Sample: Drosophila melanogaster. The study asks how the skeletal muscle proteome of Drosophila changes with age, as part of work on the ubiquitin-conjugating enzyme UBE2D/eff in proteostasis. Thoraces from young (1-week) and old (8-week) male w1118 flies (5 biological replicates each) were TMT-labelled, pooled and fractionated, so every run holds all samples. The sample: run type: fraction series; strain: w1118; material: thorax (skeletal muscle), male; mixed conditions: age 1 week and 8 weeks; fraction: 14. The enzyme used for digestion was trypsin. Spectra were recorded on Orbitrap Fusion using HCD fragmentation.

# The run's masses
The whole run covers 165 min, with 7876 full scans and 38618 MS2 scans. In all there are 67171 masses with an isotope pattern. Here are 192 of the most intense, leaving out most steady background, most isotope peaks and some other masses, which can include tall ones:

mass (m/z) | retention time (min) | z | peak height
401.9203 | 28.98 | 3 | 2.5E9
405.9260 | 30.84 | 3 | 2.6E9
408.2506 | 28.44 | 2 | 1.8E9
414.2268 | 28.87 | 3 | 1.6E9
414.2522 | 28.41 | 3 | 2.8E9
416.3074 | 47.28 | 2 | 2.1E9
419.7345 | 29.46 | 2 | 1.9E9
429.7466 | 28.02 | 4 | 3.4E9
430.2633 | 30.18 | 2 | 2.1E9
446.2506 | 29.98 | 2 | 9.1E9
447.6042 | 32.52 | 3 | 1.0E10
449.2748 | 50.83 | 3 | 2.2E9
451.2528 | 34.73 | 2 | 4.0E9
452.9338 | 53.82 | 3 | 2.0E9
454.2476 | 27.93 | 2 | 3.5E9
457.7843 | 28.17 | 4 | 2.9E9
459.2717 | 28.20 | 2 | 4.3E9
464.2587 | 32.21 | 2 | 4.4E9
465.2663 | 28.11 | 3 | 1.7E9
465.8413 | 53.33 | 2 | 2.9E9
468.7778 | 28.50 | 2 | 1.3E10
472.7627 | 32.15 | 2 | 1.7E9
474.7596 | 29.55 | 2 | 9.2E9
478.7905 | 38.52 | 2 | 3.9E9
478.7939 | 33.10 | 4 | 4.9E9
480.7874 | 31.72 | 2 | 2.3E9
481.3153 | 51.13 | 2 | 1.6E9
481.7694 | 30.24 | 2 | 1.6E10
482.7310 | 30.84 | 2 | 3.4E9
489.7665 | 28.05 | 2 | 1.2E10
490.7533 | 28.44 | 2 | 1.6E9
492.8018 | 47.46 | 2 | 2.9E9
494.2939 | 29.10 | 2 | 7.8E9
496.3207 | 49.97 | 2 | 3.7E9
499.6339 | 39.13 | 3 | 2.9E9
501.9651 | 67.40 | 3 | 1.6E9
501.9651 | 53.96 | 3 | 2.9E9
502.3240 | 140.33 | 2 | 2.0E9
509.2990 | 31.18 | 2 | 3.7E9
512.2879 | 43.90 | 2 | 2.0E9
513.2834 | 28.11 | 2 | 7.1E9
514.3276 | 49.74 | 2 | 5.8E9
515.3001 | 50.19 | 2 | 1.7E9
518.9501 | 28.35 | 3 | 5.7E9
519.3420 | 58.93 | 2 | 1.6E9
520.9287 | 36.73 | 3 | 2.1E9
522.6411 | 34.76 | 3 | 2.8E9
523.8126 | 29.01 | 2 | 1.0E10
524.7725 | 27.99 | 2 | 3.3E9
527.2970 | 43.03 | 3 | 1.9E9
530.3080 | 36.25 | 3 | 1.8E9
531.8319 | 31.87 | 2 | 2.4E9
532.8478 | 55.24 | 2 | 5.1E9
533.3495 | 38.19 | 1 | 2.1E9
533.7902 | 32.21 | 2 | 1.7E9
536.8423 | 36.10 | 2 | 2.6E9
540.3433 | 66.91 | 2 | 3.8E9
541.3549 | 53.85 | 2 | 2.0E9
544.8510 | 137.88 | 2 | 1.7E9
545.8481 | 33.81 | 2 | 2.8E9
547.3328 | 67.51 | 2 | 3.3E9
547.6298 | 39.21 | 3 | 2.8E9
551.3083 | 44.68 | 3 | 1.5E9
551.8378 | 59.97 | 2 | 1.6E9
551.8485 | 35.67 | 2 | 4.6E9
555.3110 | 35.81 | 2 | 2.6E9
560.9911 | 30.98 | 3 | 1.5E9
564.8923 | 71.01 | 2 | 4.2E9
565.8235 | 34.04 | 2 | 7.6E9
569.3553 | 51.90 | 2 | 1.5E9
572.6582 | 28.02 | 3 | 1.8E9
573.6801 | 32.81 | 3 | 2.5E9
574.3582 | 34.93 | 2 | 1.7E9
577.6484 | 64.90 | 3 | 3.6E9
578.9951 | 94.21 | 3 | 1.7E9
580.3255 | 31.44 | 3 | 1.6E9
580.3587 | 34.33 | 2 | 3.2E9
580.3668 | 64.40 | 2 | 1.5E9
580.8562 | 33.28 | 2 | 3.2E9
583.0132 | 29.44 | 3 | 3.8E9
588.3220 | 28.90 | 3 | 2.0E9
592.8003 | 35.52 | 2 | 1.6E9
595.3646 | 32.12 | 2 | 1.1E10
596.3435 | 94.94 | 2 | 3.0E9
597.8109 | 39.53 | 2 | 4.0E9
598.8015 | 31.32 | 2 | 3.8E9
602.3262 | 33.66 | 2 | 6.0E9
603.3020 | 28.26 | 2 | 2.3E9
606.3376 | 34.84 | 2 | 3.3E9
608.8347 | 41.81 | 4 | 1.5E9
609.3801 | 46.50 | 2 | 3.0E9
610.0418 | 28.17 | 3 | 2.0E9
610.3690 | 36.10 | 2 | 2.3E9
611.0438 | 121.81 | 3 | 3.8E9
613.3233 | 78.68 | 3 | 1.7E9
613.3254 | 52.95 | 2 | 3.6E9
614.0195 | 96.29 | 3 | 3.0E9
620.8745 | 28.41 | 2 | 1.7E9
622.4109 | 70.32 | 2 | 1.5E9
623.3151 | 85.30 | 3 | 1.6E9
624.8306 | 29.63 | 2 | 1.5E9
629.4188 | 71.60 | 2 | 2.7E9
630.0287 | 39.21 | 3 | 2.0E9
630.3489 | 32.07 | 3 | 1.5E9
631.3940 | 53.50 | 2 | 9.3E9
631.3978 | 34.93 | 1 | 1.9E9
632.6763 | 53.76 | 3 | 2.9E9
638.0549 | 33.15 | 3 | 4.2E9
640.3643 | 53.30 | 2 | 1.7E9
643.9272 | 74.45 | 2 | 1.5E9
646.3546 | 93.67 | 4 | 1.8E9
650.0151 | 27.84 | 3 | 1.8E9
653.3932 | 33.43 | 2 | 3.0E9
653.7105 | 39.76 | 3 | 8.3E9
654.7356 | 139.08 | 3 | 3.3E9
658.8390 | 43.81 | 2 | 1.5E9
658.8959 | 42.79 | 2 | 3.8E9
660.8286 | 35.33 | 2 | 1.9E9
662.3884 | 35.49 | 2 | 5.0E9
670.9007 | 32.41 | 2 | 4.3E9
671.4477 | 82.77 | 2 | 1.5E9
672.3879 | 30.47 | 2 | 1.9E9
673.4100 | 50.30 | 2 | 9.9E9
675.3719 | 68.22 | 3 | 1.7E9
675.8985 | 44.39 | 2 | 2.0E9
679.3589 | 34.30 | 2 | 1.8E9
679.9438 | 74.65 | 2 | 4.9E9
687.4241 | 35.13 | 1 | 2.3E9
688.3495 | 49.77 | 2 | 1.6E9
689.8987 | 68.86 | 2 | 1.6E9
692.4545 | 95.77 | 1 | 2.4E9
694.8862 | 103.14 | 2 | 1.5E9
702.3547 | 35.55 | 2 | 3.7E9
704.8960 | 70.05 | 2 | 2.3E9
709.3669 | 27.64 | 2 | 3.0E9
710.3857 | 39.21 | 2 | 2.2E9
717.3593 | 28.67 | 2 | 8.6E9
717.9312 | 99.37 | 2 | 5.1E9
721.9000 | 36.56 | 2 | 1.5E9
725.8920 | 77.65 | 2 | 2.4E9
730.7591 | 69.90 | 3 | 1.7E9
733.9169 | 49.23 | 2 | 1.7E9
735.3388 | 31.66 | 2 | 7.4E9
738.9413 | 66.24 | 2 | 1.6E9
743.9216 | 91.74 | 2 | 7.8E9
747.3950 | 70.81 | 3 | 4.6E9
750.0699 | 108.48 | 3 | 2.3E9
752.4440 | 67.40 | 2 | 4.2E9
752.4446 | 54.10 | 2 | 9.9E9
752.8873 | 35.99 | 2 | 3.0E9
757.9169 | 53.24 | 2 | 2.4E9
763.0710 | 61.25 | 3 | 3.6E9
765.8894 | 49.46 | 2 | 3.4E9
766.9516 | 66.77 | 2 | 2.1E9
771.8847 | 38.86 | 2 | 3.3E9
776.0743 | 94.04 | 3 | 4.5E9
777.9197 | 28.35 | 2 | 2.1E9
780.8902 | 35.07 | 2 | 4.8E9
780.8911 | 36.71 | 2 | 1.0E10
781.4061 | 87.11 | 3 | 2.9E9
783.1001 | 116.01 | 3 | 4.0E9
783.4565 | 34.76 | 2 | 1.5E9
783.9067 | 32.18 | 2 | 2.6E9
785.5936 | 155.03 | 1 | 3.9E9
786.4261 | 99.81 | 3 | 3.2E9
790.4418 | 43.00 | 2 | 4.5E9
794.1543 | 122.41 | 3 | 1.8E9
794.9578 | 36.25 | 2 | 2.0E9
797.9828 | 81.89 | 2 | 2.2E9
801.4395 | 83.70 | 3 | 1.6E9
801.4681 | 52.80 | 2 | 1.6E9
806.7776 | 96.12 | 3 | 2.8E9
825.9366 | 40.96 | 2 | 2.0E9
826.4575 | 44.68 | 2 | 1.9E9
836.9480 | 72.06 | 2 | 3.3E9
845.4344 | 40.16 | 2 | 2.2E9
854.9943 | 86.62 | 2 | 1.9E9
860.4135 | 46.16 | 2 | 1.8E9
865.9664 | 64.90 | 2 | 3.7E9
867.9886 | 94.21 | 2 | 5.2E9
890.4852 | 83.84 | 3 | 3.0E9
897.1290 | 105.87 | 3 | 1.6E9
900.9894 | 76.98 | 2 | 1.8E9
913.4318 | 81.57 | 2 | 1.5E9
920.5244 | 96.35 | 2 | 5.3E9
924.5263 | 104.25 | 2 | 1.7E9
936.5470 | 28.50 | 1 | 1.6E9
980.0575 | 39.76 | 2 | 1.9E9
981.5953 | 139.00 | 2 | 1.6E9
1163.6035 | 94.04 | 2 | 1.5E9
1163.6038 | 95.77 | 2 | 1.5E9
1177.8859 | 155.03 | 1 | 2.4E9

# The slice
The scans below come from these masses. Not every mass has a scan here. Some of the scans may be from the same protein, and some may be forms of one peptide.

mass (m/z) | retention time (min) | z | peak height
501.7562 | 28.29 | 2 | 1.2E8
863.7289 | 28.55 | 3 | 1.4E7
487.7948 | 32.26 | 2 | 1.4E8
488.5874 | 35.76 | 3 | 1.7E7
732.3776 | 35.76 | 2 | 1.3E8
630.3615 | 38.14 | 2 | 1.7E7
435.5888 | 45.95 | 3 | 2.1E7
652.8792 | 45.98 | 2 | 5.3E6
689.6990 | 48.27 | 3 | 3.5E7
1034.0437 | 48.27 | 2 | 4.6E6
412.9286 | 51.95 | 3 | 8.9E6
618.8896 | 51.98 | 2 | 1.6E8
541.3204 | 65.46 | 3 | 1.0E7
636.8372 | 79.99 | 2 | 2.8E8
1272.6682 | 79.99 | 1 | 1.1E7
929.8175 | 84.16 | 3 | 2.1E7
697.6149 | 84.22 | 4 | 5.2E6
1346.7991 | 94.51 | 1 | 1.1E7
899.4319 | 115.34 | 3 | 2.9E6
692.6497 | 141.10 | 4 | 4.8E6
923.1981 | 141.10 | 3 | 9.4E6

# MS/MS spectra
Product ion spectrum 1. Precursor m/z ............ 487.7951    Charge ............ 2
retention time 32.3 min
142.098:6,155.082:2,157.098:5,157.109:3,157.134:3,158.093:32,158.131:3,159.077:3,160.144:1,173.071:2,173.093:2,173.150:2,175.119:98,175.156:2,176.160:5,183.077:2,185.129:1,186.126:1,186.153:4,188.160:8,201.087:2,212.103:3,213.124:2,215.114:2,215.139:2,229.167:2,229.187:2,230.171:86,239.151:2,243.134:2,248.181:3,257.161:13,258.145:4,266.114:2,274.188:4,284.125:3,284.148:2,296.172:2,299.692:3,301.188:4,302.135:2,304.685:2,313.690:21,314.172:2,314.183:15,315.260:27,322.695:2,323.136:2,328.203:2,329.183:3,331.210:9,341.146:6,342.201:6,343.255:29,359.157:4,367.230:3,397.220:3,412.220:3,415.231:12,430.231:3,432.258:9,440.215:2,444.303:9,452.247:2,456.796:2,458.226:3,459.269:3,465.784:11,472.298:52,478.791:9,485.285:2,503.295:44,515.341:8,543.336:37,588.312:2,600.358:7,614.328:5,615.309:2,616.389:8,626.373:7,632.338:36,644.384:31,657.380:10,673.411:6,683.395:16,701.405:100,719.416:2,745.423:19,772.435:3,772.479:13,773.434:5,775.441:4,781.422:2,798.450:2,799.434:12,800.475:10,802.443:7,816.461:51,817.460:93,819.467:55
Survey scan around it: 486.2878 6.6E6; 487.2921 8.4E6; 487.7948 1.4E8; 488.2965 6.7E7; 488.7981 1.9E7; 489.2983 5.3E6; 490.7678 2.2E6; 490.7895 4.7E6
Fragment ions: {"y_1": 175.12, "y_2": 274.19, "y_3": 331.21, "y_4": 432.26, "y_5": 503.30, "y_6": 632.34, "b_1": 343.26, "b_2": 472.30, "b_3": 543.34, "b_4": 644.38, "b_5": 701.41, "b_6": 800.48, "y_1-18": 157.11, "y_1-17": 158.09, "y_2-17": 257.16, "y_3-17": 314.18, "y_4-17": 415.23, "y_5-18": 485.29, "y_6-18": 614.33, "y_6-17": 615.31, "b_4-18": 626.37, "b_5-18": 683.40, "a_1": 315.26, "a_2": 444.30, "a_3": 515.34, "a_4": 616.39, "a_5": 673.41, "a_6": 772.48, "precursor-18^2+": 478.79, "internal-AT-18": 155.08, "internal-GV": 157.10, "internal-TG": 159.08, "internal-AT": 173.09, "internal-EA-18": 183.08, "internal-EA": 201.09, "internal-TGV": 258.15, "internal-EAT-18": 284.13, "internal-EAT": 302.14, "internal-ATGV": 329.18, "internal-EATG": 359.16, "tag ion": 230.17}
Hits:
  [TMT6plex]-IEATGVR (99%)

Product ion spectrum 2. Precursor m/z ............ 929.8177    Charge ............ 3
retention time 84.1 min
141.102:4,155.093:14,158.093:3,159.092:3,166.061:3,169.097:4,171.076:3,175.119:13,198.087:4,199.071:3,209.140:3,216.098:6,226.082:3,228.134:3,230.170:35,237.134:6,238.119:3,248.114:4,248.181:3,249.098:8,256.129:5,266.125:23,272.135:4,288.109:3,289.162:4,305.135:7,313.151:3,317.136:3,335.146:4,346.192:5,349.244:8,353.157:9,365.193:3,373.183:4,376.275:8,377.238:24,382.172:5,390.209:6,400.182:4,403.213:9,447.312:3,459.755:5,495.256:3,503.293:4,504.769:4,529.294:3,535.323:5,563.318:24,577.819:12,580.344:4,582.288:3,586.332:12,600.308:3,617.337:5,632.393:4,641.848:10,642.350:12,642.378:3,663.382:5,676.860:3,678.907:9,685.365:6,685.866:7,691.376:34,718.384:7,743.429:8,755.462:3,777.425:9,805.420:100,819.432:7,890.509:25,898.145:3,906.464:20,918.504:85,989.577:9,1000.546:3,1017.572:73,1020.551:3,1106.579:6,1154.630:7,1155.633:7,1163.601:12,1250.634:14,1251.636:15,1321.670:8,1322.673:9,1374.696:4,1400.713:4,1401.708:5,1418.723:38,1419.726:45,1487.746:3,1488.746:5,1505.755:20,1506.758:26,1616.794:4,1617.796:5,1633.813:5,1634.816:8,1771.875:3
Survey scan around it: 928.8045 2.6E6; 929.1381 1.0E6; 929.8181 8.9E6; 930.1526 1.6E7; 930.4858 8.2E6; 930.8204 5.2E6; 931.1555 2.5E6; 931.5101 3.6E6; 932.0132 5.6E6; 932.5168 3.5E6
Fragment ions: {"y_1": 175.12, "y_2": 289.16, "y_3": 390.21, "y_4": 503.29, "y_5": 617.34, "y_6": 718.38, "y_7": 819.43, "y_8": 906.46, "y_10": 1106.58, "y_11": 1163.60, "y_12": 1250.63, "y_13": 1321.67, "y_14": 1418.72, "y_15": 1505.76, "y_16": 1633.81, "b_1": 377.24, "b_2": 563.32, "b_3": 691.38, "b_4": 805.42, "b_5": 918.50, "b_6": 1017.57, "b_7": 1154.63, "b_7^2+": 577.82, "b_8^2+": 641.85, "b_9^2+": 685.37, "y_1-17": 158.09, "y_2-17": 272.14, "y_3-17": 373.18, "y_5-17": 600.31, "y_14-18": 1400.71, "y_14-17": 1401.71, "y_15-18": 1487.75, "y_16-17": 1616.79, "b_6-17": 1000.55, "a_1": 349.24, "a_2": 535.32, "a_3": 663.38, "a_4": 777.43, "a_5": 890.51, "a_6": 989.58, "internal-PA-28": 141.10, "internal-PA": 169.10, "internal-QS-18": 198.09, "internal-VH-28": 209.14, "internal-QS": 216.10, "internal-NL": 228.13, "internal-VH": 237.13, "internal-SPA-18": 238.12, "internal-SPA": 256.13, "internal-HQ": 266.13, "internal-QSP": 313.15, "internal-HQS-18": 335.15, "internal-HQS": 353.16, "internal-VHQ": 365.19, "internal-PASGS": 400.18, "immonium W": 159.09, "tag ion": 230.17, "b_8^2+ M+1": 642.35, "b_9^2+ M+1": 685.87, "b_7 M+1": 1155.63, "y_12 M+1": 1251.64, "y_13 M+1": 1322.67, "y_14 M+1": 1419.73, "y_15-18 M+1": 1488.75, "y_15 M+1": 1506.76, "y_16-17 M+1": 1617.80, "y_16 M+1": 1634.82}
Hits:
  [TMT6plex]-FWQNLVHQSPASGSISTTNITNR (99%)

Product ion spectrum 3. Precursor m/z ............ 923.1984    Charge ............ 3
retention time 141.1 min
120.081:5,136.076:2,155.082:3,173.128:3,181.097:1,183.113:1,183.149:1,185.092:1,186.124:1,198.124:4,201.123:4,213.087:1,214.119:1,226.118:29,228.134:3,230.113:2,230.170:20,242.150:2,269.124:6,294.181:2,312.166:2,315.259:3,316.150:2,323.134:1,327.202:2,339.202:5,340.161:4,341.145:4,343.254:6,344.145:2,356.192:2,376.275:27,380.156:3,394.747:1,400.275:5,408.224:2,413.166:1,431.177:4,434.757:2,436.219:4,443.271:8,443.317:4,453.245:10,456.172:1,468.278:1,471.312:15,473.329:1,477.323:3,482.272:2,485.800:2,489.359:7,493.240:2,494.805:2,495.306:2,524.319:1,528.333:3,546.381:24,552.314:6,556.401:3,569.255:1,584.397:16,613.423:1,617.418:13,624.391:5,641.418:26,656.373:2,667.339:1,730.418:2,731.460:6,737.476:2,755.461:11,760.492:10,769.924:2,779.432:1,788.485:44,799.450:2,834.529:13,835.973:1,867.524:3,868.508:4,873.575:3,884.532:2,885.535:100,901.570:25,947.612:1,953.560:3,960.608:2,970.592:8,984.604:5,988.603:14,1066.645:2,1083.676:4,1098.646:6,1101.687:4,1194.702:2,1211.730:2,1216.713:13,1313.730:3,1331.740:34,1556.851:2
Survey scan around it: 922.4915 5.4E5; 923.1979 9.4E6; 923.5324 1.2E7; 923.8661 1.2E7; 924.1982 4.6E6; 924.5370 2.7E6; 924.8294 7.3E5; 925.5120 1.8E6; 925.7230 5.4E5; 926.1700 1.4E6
Fragment ions: {"y_1": 376.28, "y_2": 489.36, "y_3": 546.38, "y_4": 617.42, "y_5": 731.46, "y_6^2+": 394.75, "y_7": 885.54, "y_7^2+": 443.27, "y_8": 984.60, "y_9": 1098.65, "y_10": 1211.73, "b_1": 343.25, "b_2": 400.28, "b_3": 471.31, "b_4": 584.40, "b_5": 641.42, "b_6": 788.49, "b_7": 901.57, "b_8": 988.60, "b_9": 1101.69, "b_10": 1216.71, "b_11": 1331.74, "b_13": 1556.85, "y_7-17": 868.51, "y_7-17^2+": 434.76, "y_10-17": 1194.70, "b_8-18": 970.59, "b_9-18": 1083.68, "b_11-18": 1313.73, "a_1": 315.26, "a_3": 443.32, "a_4": 556.40, "a_5": 613.42, "a_6": 760.49, "a_7": 873.58, "a_8": 960.61, "internal-PG": 155.08, "internal-LS-28": 173.13, "internal-LS-18": 183.11, "internal-DP-28": 185.09, "internal-NV-28": 186.12, "internal-PQ-28": 198.12, "internal-LS": 201.12, "internal-DP": 213.09, "internal-NV": 214.12, "internal-PQ": 226.12, "internal-LN": 228.13, "internal-QL": 242.15, "internal-PGN": 269.12, "internal-SLD": 316.15, "internal-LNV": 327.20, "internal-PQL": 339.20, "internal-PGNA": 340.16, "internal-DPQ": 341.15, "internal-LDD": 344.15, "internal-QLN": 356.19, "internal-SLDD": 431.18, "internal-PQLN": 453.25, "internal-DDPQ": 456.17, "internal-PQLNV": 552.31, "immonium F": 120.08, "tag ion": 230.17}
Hits:
  [TMT6plex]-LGALGFLSLDDPQLNVPGNAGLK[TMT6plex] (99%)

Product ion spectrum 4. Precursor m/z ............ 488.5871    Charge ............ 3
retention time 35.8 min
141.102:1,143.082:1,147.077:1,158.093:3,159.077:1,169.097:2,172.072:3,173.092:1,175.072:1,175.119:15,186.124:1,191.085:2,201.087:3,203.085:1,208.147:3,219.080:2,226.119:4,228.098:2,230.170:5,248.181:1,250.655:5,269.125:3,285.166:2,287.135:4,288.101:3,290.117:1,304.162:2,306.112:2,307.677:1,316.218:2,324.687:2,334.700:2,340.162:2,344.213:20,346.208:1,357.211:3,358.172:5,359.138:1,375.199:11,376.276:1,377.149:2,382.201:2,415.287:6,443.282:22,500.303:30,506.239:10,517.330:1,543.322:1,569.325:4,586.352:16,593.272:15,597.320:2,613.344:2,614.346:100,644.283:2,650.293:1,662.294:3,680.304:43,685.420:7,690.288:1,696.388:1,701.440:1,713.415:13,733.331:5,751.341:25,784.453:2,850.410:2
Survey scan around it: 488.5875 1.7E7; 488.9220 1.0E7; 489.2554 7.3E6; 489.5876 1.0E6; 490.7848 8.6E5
Fragment ions: {"y_1": 175.12, "y_2": 304.16, "y_3": 375.20, "y_4": 506.24, "y_5": 593.27, "y_6": 680.30, "y_7": 751.34, "y_8": 850.41, "b_1": 344.21, "b_2": 443.28, "b_3": 500.30, "b_4": 614.35, "b_5": 713.42, "b_6": 784.45, "y_1-17": 158.09, "y_2-17": 287.14, "y_3-17": 358.17, "y_6-18": 662.29, "y_7-18": 733.33, "b_4-17": 597.32, "b_5-17": 696.39, "a_1": 316.22, "a_2": 415.29, "a_4": 586.35, "a_5": 685.42, "internal-SS-28": 147.08, "internal-AS": 159.08, "internal-GN": 172.07, "internal-AE-28": 173.09, "internal-SS": 175.07, "internal-SM-28": 191.09, "internal-AE": 201.09, "internal-MA": 203.09, "internal-SM": 219.08, "internal-SSM-18": 288.10, "internal-SMA": 290.12, "internal-SSM": 306.11, "internal-ASSM": 377.15, "tag ion": 230.17}
Hits:
  [TMT6plex]-NVGNVASSMAER (99%)

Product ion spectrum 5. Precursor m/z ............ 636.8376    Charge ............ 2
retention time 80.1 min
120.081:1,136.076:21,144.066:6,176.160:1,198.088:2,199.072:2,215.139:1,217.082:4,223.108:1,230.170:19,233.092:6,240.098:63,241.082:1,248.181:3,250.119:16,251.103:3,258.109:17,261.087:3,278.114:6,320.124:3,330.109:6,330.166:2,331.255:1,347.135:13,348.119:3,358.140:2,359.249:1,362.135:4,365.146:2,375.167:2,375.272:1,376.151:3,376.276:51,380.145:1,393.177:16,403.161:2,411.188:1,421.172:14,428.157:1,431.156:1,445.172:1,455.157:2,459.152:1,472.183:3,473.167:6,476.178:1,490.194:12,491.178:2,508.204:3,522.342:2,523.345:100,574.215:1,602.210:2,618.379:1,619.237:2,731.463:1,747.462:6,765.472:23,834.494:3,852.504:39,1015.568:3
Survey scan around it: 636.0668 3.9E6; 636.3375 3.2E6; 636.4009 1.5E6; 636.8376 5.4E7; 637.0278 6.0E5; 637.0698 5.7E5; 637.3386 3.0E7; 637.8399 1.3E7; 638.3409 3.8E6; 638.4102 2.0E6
Fragment ions: {"y_1": 376.28, "y_2": 523.35, "y_4": 765.47, "y_5": 852.50, "y_6": 1015.57, "b_1": 144.07, "b_2": 258.11, "b_3": 421.17, "b_4": 508.20, "y_1-17": 359.25, "y_4-18": 747.46, "y_5-18": 834.49, "b_2-18": 240.10, "b_2-17": 241.08, "b_3-18": 403.16, "b_4-18": 490.19, "b_4-17": 491.18, "b_5-18": 619.24, "a_3": 393.18, "internal-SE-18": 199.07, "internal-SE": 217.08, "internal-YS-28": 223.11, "internal-YS-18": 233.09, "internal-NY-28": 250.12, "internal-YS": 251.10, "internal-NY": 278.11, "internal-SEI": 330.17, "internal-NYS-18": 347.14, "internal-YSE-18": 362.14, "internal-NYS": 365.15, "internal-YSE": 380.15, "immonium F": 120.08, "immonium Y": 136.08, "tag ion": 230.17}
Hits:
  [Acetyl]-TNYSEIFK[TMT6plex] (99%)

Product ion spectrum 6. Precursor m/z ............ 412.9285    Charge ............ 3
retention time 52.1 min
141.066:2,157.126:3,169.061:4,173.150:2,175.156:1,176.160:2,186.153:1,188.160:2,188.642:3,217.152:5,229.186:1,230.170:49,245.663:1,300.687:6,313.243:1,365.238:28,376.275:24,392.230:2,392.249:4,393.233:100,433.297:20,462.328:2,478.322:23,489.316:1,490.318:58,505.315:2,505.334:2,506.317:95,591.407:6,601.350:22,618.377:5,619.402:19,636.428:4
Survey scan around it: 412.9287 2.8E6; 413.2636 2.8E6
Fragment ions: {"y_1": 376.28, "y_1^2+": 188.64, "y_2": 433.30, "y_2^2+": 217.15, "y_3": 490.32, "y_3^2+": 245.66, "y_4": 618.38, "b_1": 393.23, "b_2": 506.32, "b_3": 619.40, "y_4-17": 601.35, "a_1": 365.24, "a_2": 478.32, "a_3": 591.41, "tag ion": 230.17}
Hits:
  [TMT6plex]-YLLQGGK[TMT6plex] (99%)

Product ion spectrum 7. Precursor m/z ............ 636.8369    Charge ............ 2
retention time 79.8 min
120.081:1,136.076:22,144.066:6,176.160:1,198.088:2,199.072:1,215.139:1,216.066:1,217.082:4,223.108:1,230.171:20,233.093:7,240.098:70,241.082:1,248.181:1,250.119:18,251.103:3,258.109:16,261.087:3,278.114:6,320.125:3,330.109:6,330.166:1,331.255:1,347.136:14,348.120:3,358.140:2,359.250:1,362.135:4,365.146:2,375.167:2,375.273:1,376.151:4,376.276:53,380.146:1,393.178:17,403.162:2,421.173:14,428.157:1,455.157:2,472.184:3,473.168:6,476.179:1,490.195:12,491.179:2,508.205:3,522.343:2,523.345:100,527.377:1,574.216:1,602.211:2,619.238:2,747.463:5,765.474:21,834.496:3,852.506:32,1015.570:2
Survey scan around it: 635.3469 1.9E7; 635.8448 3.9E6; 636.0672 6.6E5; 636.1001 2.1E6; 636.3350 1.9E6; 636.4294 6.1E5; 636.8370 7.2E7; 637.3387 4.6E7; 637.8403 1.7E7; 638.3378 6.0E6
The same precursor as scan 5 and at about the same time. Recurring here: that scan's b_2, b_3, b_4, y_1, y_2, y_4, y_5 and y_6.
Fragment ions: {"y_1": 376.28, "y_2": 523.35, "y_4": 765.47, "y_5": 852.51, "y_6": 1015.57, "b_1": 144.07, "b_2": 258.11, "b_3": 421.17, "b_4": 508.21, "y_1-17": 359.25, "y_4-18": 747.46, "y_5-18": 834.50, "b_2-18": 240.10, "b_2-17": 241.08, "b_3-18": 403.16, "b_4-18": 490.20, "b_4-17": 491.18, "b_5-18": 619.24, "a_3": 393.18, "internal-SE-18": 199.07, "internal-SE": 217.08, "internal-YS-28": 223.11, "internal-YS-18": 233.09, "internal-NY-28": 250.12, "internal-YS": 251.10, "internal-NY": 278.11, "internal-SEI": 330.17, "internal-NYS-18": 347.14, "internal-YSE-18": 362.14, "internal-NYS": 365.15, "internal-YSE": 380.15, "immonium F": 120.08, "immonium Y": 136.08, "tag ion": 230.17}
Hits:
  [Acetyl]-TNYSEIFK[TMT6plex] (99%)

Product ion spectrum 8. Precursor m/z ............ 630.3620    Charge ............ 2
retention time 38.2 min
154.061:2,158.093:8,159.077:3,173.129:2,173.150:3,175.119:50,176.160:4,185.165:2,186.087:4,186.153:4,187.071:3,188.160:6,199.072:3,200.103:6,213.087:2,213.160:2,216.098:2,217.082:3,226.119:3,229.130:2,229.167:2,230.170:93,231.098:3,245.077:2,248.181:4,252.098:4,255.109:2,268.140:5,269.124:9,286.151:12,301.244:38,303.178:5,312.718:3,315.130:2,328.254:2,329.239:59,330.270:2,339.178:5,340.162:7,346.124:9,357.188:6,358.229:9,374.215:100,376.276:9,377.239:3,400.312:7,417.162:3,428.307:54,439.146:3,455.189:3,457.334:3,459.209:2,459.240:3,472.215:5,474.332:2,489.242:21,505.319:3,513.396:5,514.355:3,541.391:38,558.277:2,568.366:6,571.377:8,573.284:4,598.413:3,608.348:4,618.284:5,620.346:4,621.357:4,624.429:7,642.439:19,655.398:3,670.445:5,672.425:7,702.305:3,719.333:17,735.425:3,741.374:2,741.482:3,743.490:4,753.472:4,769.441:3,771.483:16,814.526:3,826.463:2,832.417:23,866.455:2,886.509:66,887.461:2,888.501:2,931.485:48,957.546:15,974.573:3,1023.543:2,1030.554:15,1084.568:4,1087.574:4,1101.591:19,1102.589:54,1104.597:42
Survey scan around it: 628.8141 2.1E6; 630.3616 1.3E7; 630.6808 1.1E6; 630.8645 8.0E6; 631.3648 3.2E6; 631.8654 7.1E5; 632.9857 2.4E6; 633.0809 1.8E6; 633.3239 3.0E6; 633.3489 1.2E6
Fragment ions: {"y_1": 175.12, "y_2": 303.18, "y_3": 374.22, "y_4": 489.24, "y_5": 618.28, "y_6": 719.33, "y_7": 832.42, "y_8": 931.49, "b_1": 329.24, "b_2": 428.31, "b_3": 541.39, "b_4": 642.44, "b_5": 771.48, "b_6": 886.51, "b_7": 957.55, "y_1-17": 158.09, "y_2-17": 286.15, "y_3-17": 357.19, "y_4-17": 472.22, "y_6-17": 702.31, "b_4-18": 624.43, "b_5-18": 753.47, "a_1": 301.24, "a_2": 400.31, "a_3": 513.40, "a_5": 743.49, "precursor-18^2+": 621.36, "internal-DA-28": 159.08, "internal-VI-28": 185.17, "internal-DA": 187.07, "internal-AQ": 200.10, "internal-TE-18": 213.09, "internal-VI": 213.16, "internal-ED-28": 217.08, "internal-TE": 231.10, "internal-ED": 245.08, "internal-DAQ": 315.13, "internal-TED": 346.12, "internal-TEDA": 417.16, "internal-ITED": 459.21, "tag ion": 230.17}
Hits:
  [TMT6plex]-VVITEDAQR (99%)

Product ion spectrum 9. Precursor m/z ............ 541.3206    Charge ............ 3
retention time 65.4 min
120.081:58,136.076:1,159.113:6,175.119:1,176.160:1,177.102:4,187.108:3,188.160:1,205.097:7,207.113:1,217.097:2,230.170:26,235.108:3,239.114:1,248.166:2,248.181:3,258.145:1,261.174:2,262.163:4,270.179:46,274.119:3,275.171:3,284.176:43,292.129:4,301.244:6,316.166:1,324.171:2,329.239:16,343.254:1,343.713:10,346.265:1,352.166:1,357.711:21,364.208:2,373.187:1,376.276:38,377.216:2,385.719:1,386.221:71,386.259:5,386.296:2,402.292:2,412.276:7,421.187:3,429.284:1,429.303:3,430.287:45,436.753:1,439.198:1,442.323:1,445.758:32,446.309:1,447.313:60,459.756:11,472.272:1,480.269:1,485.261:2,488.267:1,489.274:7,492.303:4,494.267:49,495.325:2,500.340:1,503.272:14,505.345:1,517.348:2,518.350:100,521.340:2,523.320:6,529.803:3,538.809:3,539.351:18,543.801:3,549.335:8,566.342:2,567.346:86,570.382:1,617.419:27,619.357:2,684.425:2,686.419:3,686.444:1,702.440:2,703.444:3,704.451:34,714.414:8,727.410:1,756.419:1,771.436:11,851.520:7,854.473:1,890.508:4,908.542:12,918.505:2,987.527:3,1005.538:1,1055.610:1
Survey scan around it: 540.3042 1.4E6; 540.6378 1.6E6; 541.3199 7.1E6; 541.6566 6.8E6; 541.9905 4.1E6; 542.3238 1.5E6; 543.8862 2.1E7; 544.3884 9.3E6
Fragment ions: {"y_1": 376.28, "y_2": 447.31, "y_3": 518.35, "y_4": 617.42, "y_5": 704.45, "y_6": 851.52, "y_7": 908.54, "y_8": 1055.61, "b_1": 329.24, "b_2": 430.29, "b_3": 567.35, "b_3^2+": 284.18, "b_4": 714.41, "b_4^2+": 357.71, "b_5": 771.44, "b_5^2+": 386.22, "b_6": 918.51, "b_6^2+": 459.76, "b_7": 1005.54, "b_7^2+": 503.27, "y_2-18": 429.30, "y_3-18": 500.34, "y_5-18": 686.44, "b_2-18": 412.28, "b_3-18": 549.34, "b_3-18^2+": 275.17, "b_5-18^2+": 377.22, "b_7-18": 987.53, "b_7-18^2+": 494.27, "b_8-18^2+": 543.80, "a_1": 301.24, "a_2": 402.29, "a_3": 539.35, "a_4": 686.42, "a_6": 890.51, "internal-SV-28": 159.11, "internal-FG-28": 177.10, "internal-SV": 187.11, "internal-FG": 205.10, "internal-FS-28": 207.11, "internal-FS-18": 217.10, "internal-FS": 235.11, "internal-TH": 239.11, "internal-SVA": 258.15, "internal-GFS-18": 274.12, "internal-GFS": 292.13, "internal-FGF": 352.17, "internal-FGFS": 439.20, "immonium F": 120.08, "tag ion": 230.17}
Hits:
  [TMT6plex]-VTHFGFSVAAK[TMT6plex] (99%)

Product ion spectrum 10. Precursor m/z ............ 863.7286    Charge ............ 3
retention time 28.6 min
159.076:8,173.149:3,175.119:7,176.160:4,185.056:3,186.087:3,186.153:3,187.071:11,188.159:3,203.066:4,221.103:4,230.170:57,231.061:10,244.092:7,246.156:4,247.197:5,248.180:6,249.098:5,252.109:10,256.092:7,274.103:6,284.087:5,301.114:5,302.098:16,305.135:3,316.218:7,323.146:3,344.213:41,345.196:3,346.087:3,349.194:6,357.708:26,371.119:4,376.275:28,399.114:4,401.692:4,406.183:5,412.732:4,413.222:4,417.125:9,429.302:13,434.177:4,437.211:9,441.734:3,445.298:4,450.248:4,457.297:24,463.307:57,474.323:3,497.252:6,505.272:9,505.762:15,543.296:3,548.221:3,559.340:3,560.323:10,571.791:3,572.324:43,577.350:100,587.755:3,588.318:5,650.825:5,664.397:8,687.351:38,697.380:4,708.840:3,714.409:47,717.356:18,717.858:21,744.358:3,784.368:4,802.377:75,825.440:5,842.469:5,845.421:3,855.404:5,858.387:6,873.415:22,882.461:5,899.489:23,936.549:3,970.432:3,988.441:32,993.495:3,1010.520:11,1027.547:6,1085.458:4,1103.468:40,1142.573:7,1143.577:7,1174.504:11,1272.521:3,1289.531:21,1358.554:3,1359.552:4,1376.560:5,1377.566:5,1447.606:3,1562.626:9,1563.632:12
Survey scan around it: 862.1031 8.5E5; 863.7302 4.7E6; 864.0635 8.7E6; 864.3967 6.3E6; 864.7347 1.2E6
Fragment ions: {"y_1": 376.28, "y_2": 463.31, "y_3": 577.35, "y_4": 714.41, "y_4^2+": 357.71, "y_5": 842.47, "y_6": 899.49, "y_6^2+": 450.25, "y_7": 1027.55, "y_8": 1142.57, "y_8^2+": 571.79, "y_10^2+": 650.83, "b_1": 344.21, "b_2": 457.30, "b_3": 572.32, "b_4": 687.35, "b_5": 802.38, "b_6": 873.42, "b_7": 988.44, "b_8": 1103.47, "b_9": 1174.50, "b_10": 1289.53, "b_11": 1376.56, "b_12": 1447.61, "b_13": 1562.63, "y_2-18": 445.30, "y_3-18": 559.34, "y_3-17": 560.32, "y_4-17": 697.38, "y_4-17^2+": 349.19, "y_5-17": 825.44, "y_5-18^2+": 412.73, "y_5-17^2+": 413.22, "y_6-17": 882.46, "y_6-17^2+": 441.73, "y_7-17": 1010.52, "y_7-18^2+": 505.27, "y_7-17^2+": 505.76, "b_5-18": 784.37, "b_6-18": 855.40, "b_7-18": 970.43, "b_8-18": 1085.46, "b_11-18": 1358.55, "a_1": 316.22, "a_2": 429.30, "a_6": 845.42, "internal-SA": 159.08, "internal-DS-18": 185.06, "internal-QG": 186.09, "internal-DA": 187.07, "internal-DS": 203.07, "internal-DD": 231.06, "internal-DQ": 244.09, "internal-HN": 252.11, "internal-ADS-18": 256.09, "internal-ADS": 274.10, "internal-DQG": 301.11, "internal-DDA": 302.10, "internal-GQH": 323.15, "internal-DDD": 346.09, "internal-DDDA": 417.13, "tag ion": 230.17, "y_8 M+1": 1143.58, "b_11-18 M+1": 1359.55, "b_11 M+1": 1377.57, "b_13 M+1": 1563.63}
Hits:
  [TMT6plex]-NIDDDADDADSADQGQHNSK[TMT6plex] (99%)

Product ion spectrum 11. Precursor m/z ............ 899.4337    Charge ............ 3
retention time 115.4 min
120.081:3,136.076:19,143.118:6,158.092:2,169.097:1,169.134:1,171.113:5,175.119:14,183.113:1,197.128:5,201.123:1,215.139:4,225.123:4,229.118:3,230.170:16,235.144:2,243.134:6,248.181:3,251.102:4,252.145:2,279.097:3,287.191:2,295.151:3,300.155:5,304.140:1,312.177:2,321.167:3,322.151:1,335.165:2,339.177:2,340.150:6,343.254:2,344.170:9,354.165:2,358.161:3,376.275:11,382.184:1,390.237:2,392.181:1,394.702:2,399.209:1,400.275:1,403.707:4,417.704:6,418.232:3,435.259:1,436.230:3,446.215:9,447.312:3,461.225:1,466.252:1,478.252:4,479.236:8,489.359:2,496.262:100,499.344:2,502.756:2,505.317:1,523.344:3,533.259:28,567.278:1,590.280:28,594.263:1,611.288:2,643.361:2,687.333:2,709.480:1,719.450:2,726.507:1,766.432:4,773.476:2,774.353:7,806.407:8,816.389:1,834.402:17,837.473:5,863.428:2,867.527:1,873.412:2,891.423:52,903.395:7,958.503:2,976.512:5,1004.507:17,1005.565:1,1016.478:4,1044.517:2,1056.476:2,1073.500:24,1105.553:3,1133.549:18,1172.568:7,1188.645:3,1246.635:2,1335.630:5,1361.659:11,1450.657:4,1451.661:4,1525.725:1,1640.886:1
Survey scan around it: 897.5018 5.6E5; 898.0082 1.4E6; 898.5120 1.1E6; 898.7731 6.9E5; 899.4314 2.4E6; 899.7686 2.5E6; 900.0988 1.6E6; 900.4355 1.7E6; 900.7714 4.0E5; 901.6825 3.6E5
Fragment ions: {"y_1": 175.12, "y_2": 312.18, "y_3": 399.21, "y_4": 496.26, "y_5": 611.29, "y_6": 774.35, "y_7": 903.40, "y_8": 1016.48, "y_9": 1073.50, "y_10": 1172.57, "y_11": 1335.63, "y_12": 1450.66, "b_1": 287.19, "b_2": 418.23, "b_3": 533.26, "b_4": 590.28, "b_5": 687.33, "b_6": 834.40, "b_7": 891.42, "b_8": 1004.51, "b_9": 1133.55, "b_10": 1246.64, "b_11": 1361.66, "y_1-17": 158.09, "y_2-17": 295.15, "y_3-17": 382.18, "y_4-18": 478.25, "y_4-17": 479.24, "y_5-17": 594.26, "y_9-17": 1056.48, "b_6-18": 816.39, "b_7-18": 873.41, "a_2": 390.24, "a_6": 806.41, "a_7": 863.43, "a_8": 976.51, "a_9": 1105.55, "internal-GL-28": 143.12, "internal-GL": 171.11, "internal-ID-28": 201.12, "internal-LE-28": 215.14, "internal-LE-18": 225.12, "internal-ID": 229.12, "internal-LE": 243.13, "internal-DY-28": 251.10, "internal-DY": 279.10, "internal-GLE": 300.16, "internal-PSH-18": 304.14, "internal-PSH": 322.15, "internal-EID-18": 340.15, "internal-EID": 358.16, "internal-IDY": 392.18, "immonium F": 120.08, "immonium Y": 136.08, "tag ion": 230.17, "y_12 M+1": 1451.66}
Hits:
  [TMT6plex]-GMDGPFGLEIDYVGLEYDPSHR (99%)

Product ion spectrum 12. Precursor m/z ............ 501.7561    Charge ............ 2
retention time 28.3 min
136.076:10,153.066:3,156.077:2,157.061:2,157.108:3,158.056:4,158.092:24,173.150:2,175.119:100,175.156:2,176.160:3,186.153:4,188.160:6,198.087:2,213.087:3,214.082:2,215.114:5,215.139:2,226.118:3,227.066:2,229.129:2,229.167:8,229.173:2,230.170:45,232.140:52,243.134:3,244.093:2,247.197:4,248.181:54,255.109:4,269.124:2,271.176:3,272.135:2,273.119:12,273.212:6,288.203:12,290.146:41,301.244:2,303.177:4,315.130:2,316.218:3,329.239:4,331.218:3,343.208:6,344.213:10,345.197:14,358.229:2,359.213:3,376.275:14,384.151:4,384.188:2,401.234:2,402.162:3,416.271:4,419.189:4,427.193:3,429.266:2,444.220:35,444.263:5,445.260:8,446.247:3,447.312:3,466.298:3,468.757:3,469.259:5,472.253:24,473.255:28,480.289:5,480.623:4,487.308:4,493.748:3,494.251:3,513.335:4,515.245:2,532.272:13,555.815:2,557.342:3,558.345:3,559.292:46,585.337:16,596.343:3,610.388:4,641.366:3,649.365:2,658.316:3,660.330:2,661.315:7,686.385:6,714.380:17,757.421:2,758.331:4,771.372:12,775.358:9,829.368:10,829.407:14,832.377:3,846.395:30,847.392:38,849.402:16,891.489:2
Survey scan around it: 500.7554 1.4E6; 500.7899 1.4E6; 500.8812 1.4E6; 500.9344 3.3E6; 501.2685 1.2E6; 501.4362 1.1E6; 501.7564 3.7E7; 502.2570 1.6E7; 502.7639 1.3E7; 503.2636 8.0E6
Fragment ions: {"y_1": 175.12, "y_2": 232.14, "y_4": 444.22, "y_6": 658.32, "b_1": 345.20, "b_2": 444.26, "b_3": 559.29, "b_5": 771.37, "y_1-18": 157.11, "y_1-17": 158.09, "y_2-17": 215.11, "y_4-17": 427.19, "a_2": 416.27, "tag ion": 230.17}
Hits:
  [TMT6plex]-DVDPDGR (90%)

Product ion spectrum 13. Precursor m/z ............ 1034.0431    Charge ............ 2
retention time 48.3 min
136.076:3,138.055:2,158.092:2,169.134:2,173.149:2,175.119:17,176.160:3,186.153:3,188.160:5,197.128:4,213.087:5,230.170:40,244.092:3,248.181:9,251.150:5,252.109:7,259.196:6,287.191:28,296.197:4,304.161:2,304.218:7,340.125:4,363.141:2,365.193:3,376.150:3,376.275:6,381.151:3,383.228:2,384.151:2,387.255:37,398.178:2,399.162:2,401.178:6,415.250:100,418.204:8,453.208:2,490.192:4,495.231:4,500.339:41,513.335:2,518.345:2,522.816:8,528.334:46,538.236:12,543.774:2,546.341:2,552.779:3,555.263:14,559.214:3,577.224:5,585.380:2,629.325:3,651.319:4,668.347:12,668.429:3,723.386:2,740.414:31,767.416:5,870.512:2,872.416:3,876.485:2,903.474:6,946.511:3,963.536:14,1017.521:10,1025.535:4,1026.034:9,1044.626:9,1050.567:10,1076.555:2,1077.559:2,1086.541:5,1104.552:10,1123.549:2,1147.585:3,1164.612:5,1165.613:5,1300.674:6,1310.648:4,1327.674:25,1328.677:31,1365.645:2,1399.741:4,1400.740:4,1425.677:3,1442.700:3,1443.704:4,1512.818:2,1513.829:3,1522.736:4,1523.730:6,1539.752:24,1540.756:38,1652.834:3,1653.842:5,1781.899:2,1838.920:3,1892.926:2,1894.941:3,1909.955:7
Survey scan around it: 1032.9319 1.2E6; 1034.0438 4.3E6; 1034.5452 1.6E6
Fragment ions: {"y_1": 175.12, "y_2": 304.16, "y_3": 418.20, "y_4": 555.26, "y_5": 668.35, "y_6": 767.42, "y_8": 963.54, "y_9": 1050.57, "y_10": 1164.61, "y_11": 1327.67, "y_12": 1442.70, "y_13": 1539.75, "y_14": 1652.83, "b_1": 287.19, "b_2": 415.25, "b_3": 528.33, "b_5": 740.41, "b_6": 903.47, "b_7": 1017.52, "b_8": 1104.55, "b_10": 1300.67, "b_11": 1399.74, "b_12": 1512.82, "y_1-17": 158.09, "y_3-17": 401.18, "y_4-17": 538.24, "y_5-17": 651.32, "y_8-17": 946.51, "y_10-17": 1147.59, "y_11-17": 1310.65, "y_12-17": 1425.68, "y_13-17": 1522.74, "b_5-17": 723.39, "b_8-18": 1086.54, "a_1": 259.20, "a_2": 387.26, "a_3": 500.34, "a_8": 1076.56, "precursor-17^2+": 1025.54, "internal-PV-28": 169.13, "internal-PV": 197.13, "internal-PD": 213.09, "internal-NE": 244.09, "internal-LH": 251.15, "internal-HN": 252.11, "internal-PVV": 296.20, "internal-HNE-18": 363.14, "internal-LHN": 365.19, "internal-PDY": 376.15, "internal-HNE": 381.15, "internal-SPVV": 383.23, "internal-PDYN": 490.19, "internal-PVVLH": 546.34, "internal-PDYNS": 577.22, "immonium Y": 136.08, "tag ion": 230.17, "precursor-17^2+ M+1": 1026.03, "a_8 M+1": 1077.56, "y_10 M+1": 1165.61, "y_11 M+1": 1328.68, "b_11 M+1": 1400.74, "y_12 M+1": 1443.70, "b_12 M+1": 1513.83, "y_13-17 M+1": 1523.73, "y_13 M+1": 1540.76, "y_14 M+1": 1653.84}
Hits:
  [TMT6plex]-GQLPDYNSPVVLHNER (99%)

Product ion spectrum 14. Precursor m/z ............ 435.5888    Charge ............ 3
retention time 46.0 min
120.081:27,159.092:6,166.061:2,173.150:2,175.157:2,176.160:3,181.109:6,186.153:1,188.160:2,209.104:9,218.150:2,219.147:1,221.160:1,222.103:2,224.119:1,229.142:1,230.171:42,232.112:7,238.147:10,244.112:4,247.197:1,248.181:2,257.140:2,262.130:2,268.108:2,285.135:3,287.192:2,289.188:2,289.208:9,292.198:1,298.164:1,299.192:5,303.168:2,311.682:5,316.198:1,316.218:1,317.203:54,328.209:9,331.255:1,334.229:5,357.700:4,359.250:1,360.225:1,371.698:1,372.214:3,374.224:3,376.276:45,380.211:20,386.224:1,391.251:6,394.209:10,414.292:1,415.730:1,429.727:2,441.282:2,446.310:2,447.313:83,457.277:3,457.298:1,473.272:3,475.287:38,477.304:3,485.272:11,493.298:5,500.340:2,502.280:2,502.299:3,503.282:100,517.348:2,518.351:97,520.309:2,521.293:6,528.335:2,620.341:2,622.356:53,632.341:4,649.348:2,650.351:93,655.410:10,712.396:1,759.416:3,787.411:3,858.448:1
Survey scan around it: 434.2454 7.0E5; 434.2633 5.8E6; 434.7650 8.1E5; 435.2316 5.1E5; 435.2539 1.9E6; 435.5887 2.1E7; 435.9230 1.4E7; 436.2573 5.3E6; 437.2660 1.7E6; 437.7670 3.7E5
Fragment ions: {"y_1": 376.28, "y_2": 447.31, "y_3": 518.35, "y_4": 655.41, "y_4^2+": 328.21, "b_1": 317.20, "b_2": 503.28, "b_3": 650.35, "b_4": 787.41, "b_4^2+": 394.21, "b_5": 858.45, "b_5^2+": 429.73, "y_1-17": 359.25, "y_3-18": 500.34, "b_2-18": 485.27, "b_3-18": 632.34, "a_1": 289.21, "a_2": 475.29, "a_3": 622.36, "a_4": 759.42, "internal-HA-28": 181.11, "internal-HA": 209.10, "internal-FH-28": 257.14, "internal-FH": 285.14, "immonium F": 120.08, "immonium W": 159.09, "tag ion": 230.17}
Hits:
  [TMT6plex]-SWFHAAK[TMT6plex] (99%)

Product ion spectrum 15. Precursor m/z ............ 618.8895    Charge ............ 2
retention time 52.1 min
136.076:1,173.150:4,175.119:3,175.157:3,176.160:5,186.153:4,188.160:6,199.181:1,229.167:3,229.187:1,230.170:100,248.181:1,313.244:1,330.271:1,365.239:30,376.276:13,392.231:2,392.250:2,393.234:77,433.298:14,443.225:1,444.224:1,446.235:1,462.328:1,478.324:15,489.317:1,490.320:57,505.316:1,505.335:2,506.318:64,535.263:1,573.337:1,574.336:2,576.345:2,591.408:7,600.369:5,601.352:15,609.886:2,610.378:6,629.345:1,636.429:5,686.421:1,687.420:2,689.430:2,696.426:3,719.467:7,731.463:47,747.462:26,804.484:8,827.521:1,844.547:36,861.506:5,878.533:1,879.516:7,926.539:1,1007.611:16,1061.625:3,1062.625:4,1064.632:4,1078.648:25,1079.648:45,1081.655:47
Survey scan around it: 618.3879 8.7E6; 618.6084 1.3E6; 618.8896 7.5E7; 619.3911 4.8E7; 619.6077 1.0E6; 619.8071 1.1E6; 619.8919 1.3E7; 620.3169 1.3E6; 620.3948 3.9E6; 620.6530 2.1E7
Same neutral mass as scan 6, at another charge and at about the same time. Recurring here: scan 6's b_1, b_2, y_1, y_2 and y_3.
Fragment ions: {"y_1": 376.28, "y_2": 433.30, "y_3": 490.32, "y_5": 731.46, "y_6": 844.55, "b_1": 393.23, "b_2": 506.32, "b_4": 747.46, "b_5": 804.48, "b_6": 861.51, "y_4-18": 600.37, "y_4-17": 601.35, "y_6-17": 827.52, "a_1": 365.24, "a_2": 478.32, "a_3": 591.41, "a_4": 719.47, "precursor-18^2+": 609.89, "precursor-17^2+": 610.38, "immonium Y": 136.08, "tag ion": 230.17}
Hits:
  [TMT6plex]-YLLQGGK[TMT6plex] (95%)

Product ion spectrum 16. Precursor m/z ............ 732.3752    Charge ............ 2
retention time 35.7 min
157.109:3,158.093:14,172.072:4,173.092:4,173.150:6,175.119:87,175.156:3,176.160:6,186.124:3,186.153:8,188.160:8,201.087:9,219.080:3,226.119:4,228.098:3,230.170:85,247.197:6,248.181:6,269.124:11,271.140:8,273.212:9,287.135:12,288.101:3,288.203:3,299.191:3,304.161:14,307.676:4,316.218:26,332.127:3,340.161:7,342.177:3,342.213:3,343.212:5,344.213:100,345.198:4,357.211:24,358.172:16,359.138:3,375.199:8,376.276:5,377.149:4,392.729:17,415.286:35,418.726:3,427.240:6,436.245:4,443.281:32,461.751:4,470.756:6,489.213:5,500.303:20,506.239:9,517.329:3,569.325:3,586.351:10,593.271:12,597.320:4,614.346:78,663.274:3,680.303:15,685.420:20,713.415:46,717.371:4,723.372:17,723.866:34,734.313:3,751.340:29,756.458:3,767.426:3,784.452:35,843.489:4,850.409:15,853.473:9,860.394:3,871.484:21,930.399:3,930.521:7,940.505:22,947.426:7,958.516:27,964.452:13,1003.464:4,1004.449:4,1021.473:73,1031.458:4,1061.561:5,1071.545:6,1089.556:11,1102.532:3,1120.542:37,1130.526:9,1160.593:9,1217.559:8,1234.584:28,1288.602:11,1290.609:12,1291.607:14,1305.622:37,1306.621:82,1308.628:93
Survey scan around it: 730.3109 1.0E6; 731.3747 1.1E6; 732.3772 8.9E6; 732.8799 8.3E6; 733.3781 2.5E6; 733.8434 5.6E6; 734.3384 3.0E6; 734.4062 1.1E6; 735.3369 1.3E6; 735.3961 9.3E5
Same neutral mass as scan 4, in a different charge state and at about the same time. Recurring here: scan 4's y_1, y_2, y_3, y_4, y_5, y_6, y_7 and y_8.
Fragment ions: {"y_1": 175.12, "y_2": 304.16, "y_3": 375.20, "y_4": 506.24, "y_5": 593.27, "y_6": 680.30, "y_7": 751.34, "y_8": 850.41, "y_9": 964.45, "y_10": 1021.47, "y_11": 1120.54, "b_1": 344.21, "b_2": 443.28, "b_3": 500.30, "b_4": 614.35, "b_5": 713.42, "b_6": 784.45, "b_7": 871.48, "b_8": 958.52, "b_9": 1089.56, "b_10": 1160.59, "y_1-18": 157.11, "y_1-17": 158.09, "y_2-17": 287.14, "y_3-17": 358.17, "y_4-17": 489.21, "y_6-17": 663.27, "y_7-17": 734.31, "y_9-17": 947.43, "y_10-18": 1003.46, "y_10-17": 1004.45, "y_11-18": 1102.53, "b_4-17": 597.32, "b_6-17": 767.43, "b_7-18": 853.47, "b_8-18": 940.51, "b_9-18": 1071.55, "a_1": 316.22, "a_2": 415.29, "a_4": 586.35, "a_5": 685.42, "a_6": 756.46, "a_7": 843.49, "a_8": 930.52, "a_9": 1061.56, "precursor-18^2+": 723.37, "precursor-17^2+": 723.87, "internal-GN": 172.07, "internal-AE-28": 173.09, "internal-AE": 201.09, "internal-SM": 219.08, "internal-VGN": 271.14, "internal-MAE": 332.13, "internal-GNVA": 342.18, "internal-ASSM": 377.15, "tag ion": 230.17}
Hits:
  [TMT6plex]-NVGNVASSMAER (99%)

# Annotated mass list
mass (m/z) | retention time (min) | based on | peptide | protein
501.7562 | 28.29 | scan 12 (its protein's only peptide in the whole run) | [TMT6plex]-DVDPDGR | Drp1 (rests on one peptide)
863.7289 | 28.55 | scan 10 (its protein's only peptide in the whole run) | [TMT6plex]-NIDDDADDADSADQGQHNSK[TMT6plex] | D1 (rests on one peptide)
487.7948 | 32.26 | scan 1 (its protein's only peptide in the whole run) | [TMT6plex]-IEATGVR | CCS-RA (rests on one peptide)
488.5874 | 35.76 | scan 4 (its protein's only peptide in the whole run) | [TMT6plex]-NVGNVASSMAER | Phb2 (rests on one peptide)
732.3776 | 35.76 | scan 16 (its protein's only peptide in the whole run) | [TMT6plex]-NVGNVASSMAER | Phb2 (rests on one peptide)
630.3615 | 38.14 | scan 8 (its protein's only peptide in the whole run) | [TMT6plex]-VVITEDAQR | Rab35 (rests on one peptide)
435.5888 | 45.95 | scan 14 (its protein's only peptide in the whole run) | [TMT6plex]-SWFHAAK[TMT6plex] | gammaSnap1 (rests on one peptide)
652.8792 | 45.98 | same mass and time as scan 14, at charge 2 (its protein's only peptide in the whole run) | [TMT6plex]-SWFHAAK[TMT6plex] | gammaSnap1 (rests on one peptide)
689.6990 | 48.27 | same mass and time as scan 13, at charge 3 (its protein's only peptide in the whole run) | [TMT6plex]-GQLPDYNSPVVLHNER | 128up (rests on one peptide)
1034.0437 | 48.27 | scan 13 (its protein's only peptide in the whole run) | [TMT6plex]-GQLPDYNSPVVLHNER | 128up (rests on one peptide)
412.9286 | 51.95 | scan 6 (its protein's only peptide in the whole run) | [TMT6plex]-YLLQGGK[TMT6plex] | RpL13A (rests on one peptide)
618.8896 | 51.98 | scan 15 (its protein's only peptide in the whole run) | [TMT6plex]-YLLQGGK[TMT6plex] | RpL13A (rests on one peptide)
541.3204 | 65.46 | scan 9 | [TMT6plex]-VTHFGFSVAAK[TMT6plex] | NdufAF1
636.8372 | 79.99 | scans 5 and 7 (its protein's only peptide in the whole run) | [Acetyl]-TNYSEIFK[TMT6plex] | Fundc1 (rests on one peptide)
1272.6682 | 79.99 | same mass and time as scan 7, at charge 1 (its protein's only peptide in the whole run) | [Acetyl]-TNYSEIFK[TMT6plex] | Fundc1 (rests on one peptide)
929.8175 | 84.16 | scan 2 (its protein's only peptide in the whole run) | [TMT6plex]-FWQNLVHQSPASGSISTTNITNR | Nurf-38 (rests on one peptide)
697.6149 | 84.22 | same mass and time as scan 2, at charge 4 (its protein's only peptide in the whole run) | [TMT6plex]-FWQNLVHQSPASGSISTTNITNR | Nurf-38 (rests on one peptide)
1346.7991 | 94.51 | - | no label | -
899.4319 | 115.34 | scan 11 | [TMT6plex]-GMDGPFGLEIDYVGLEYDPSHR | NdufAF1
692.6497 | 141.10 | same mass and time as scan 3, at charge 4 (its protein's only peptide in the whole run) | [TMT6plex]-LGALGFLSLDDPQLNVPGNAGLK[TMT6plex] | alpha-Est10 (rests on one peptide)
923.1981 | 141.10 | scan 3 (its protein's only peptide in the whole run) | [TMT6plex]-LGALGFLSLDDPQLNVPGNAGLK[TMT6plex] | alpha-Est10 (rests on one peptide)

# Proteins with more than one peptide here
- Scans 9 and 11: 2 peptides of Complex I intermediate-associated protein 30, mitochondrial (NdufAF1, Q9VAI1). These scans cover residues 246-256 and 258-279 of its 296 residues.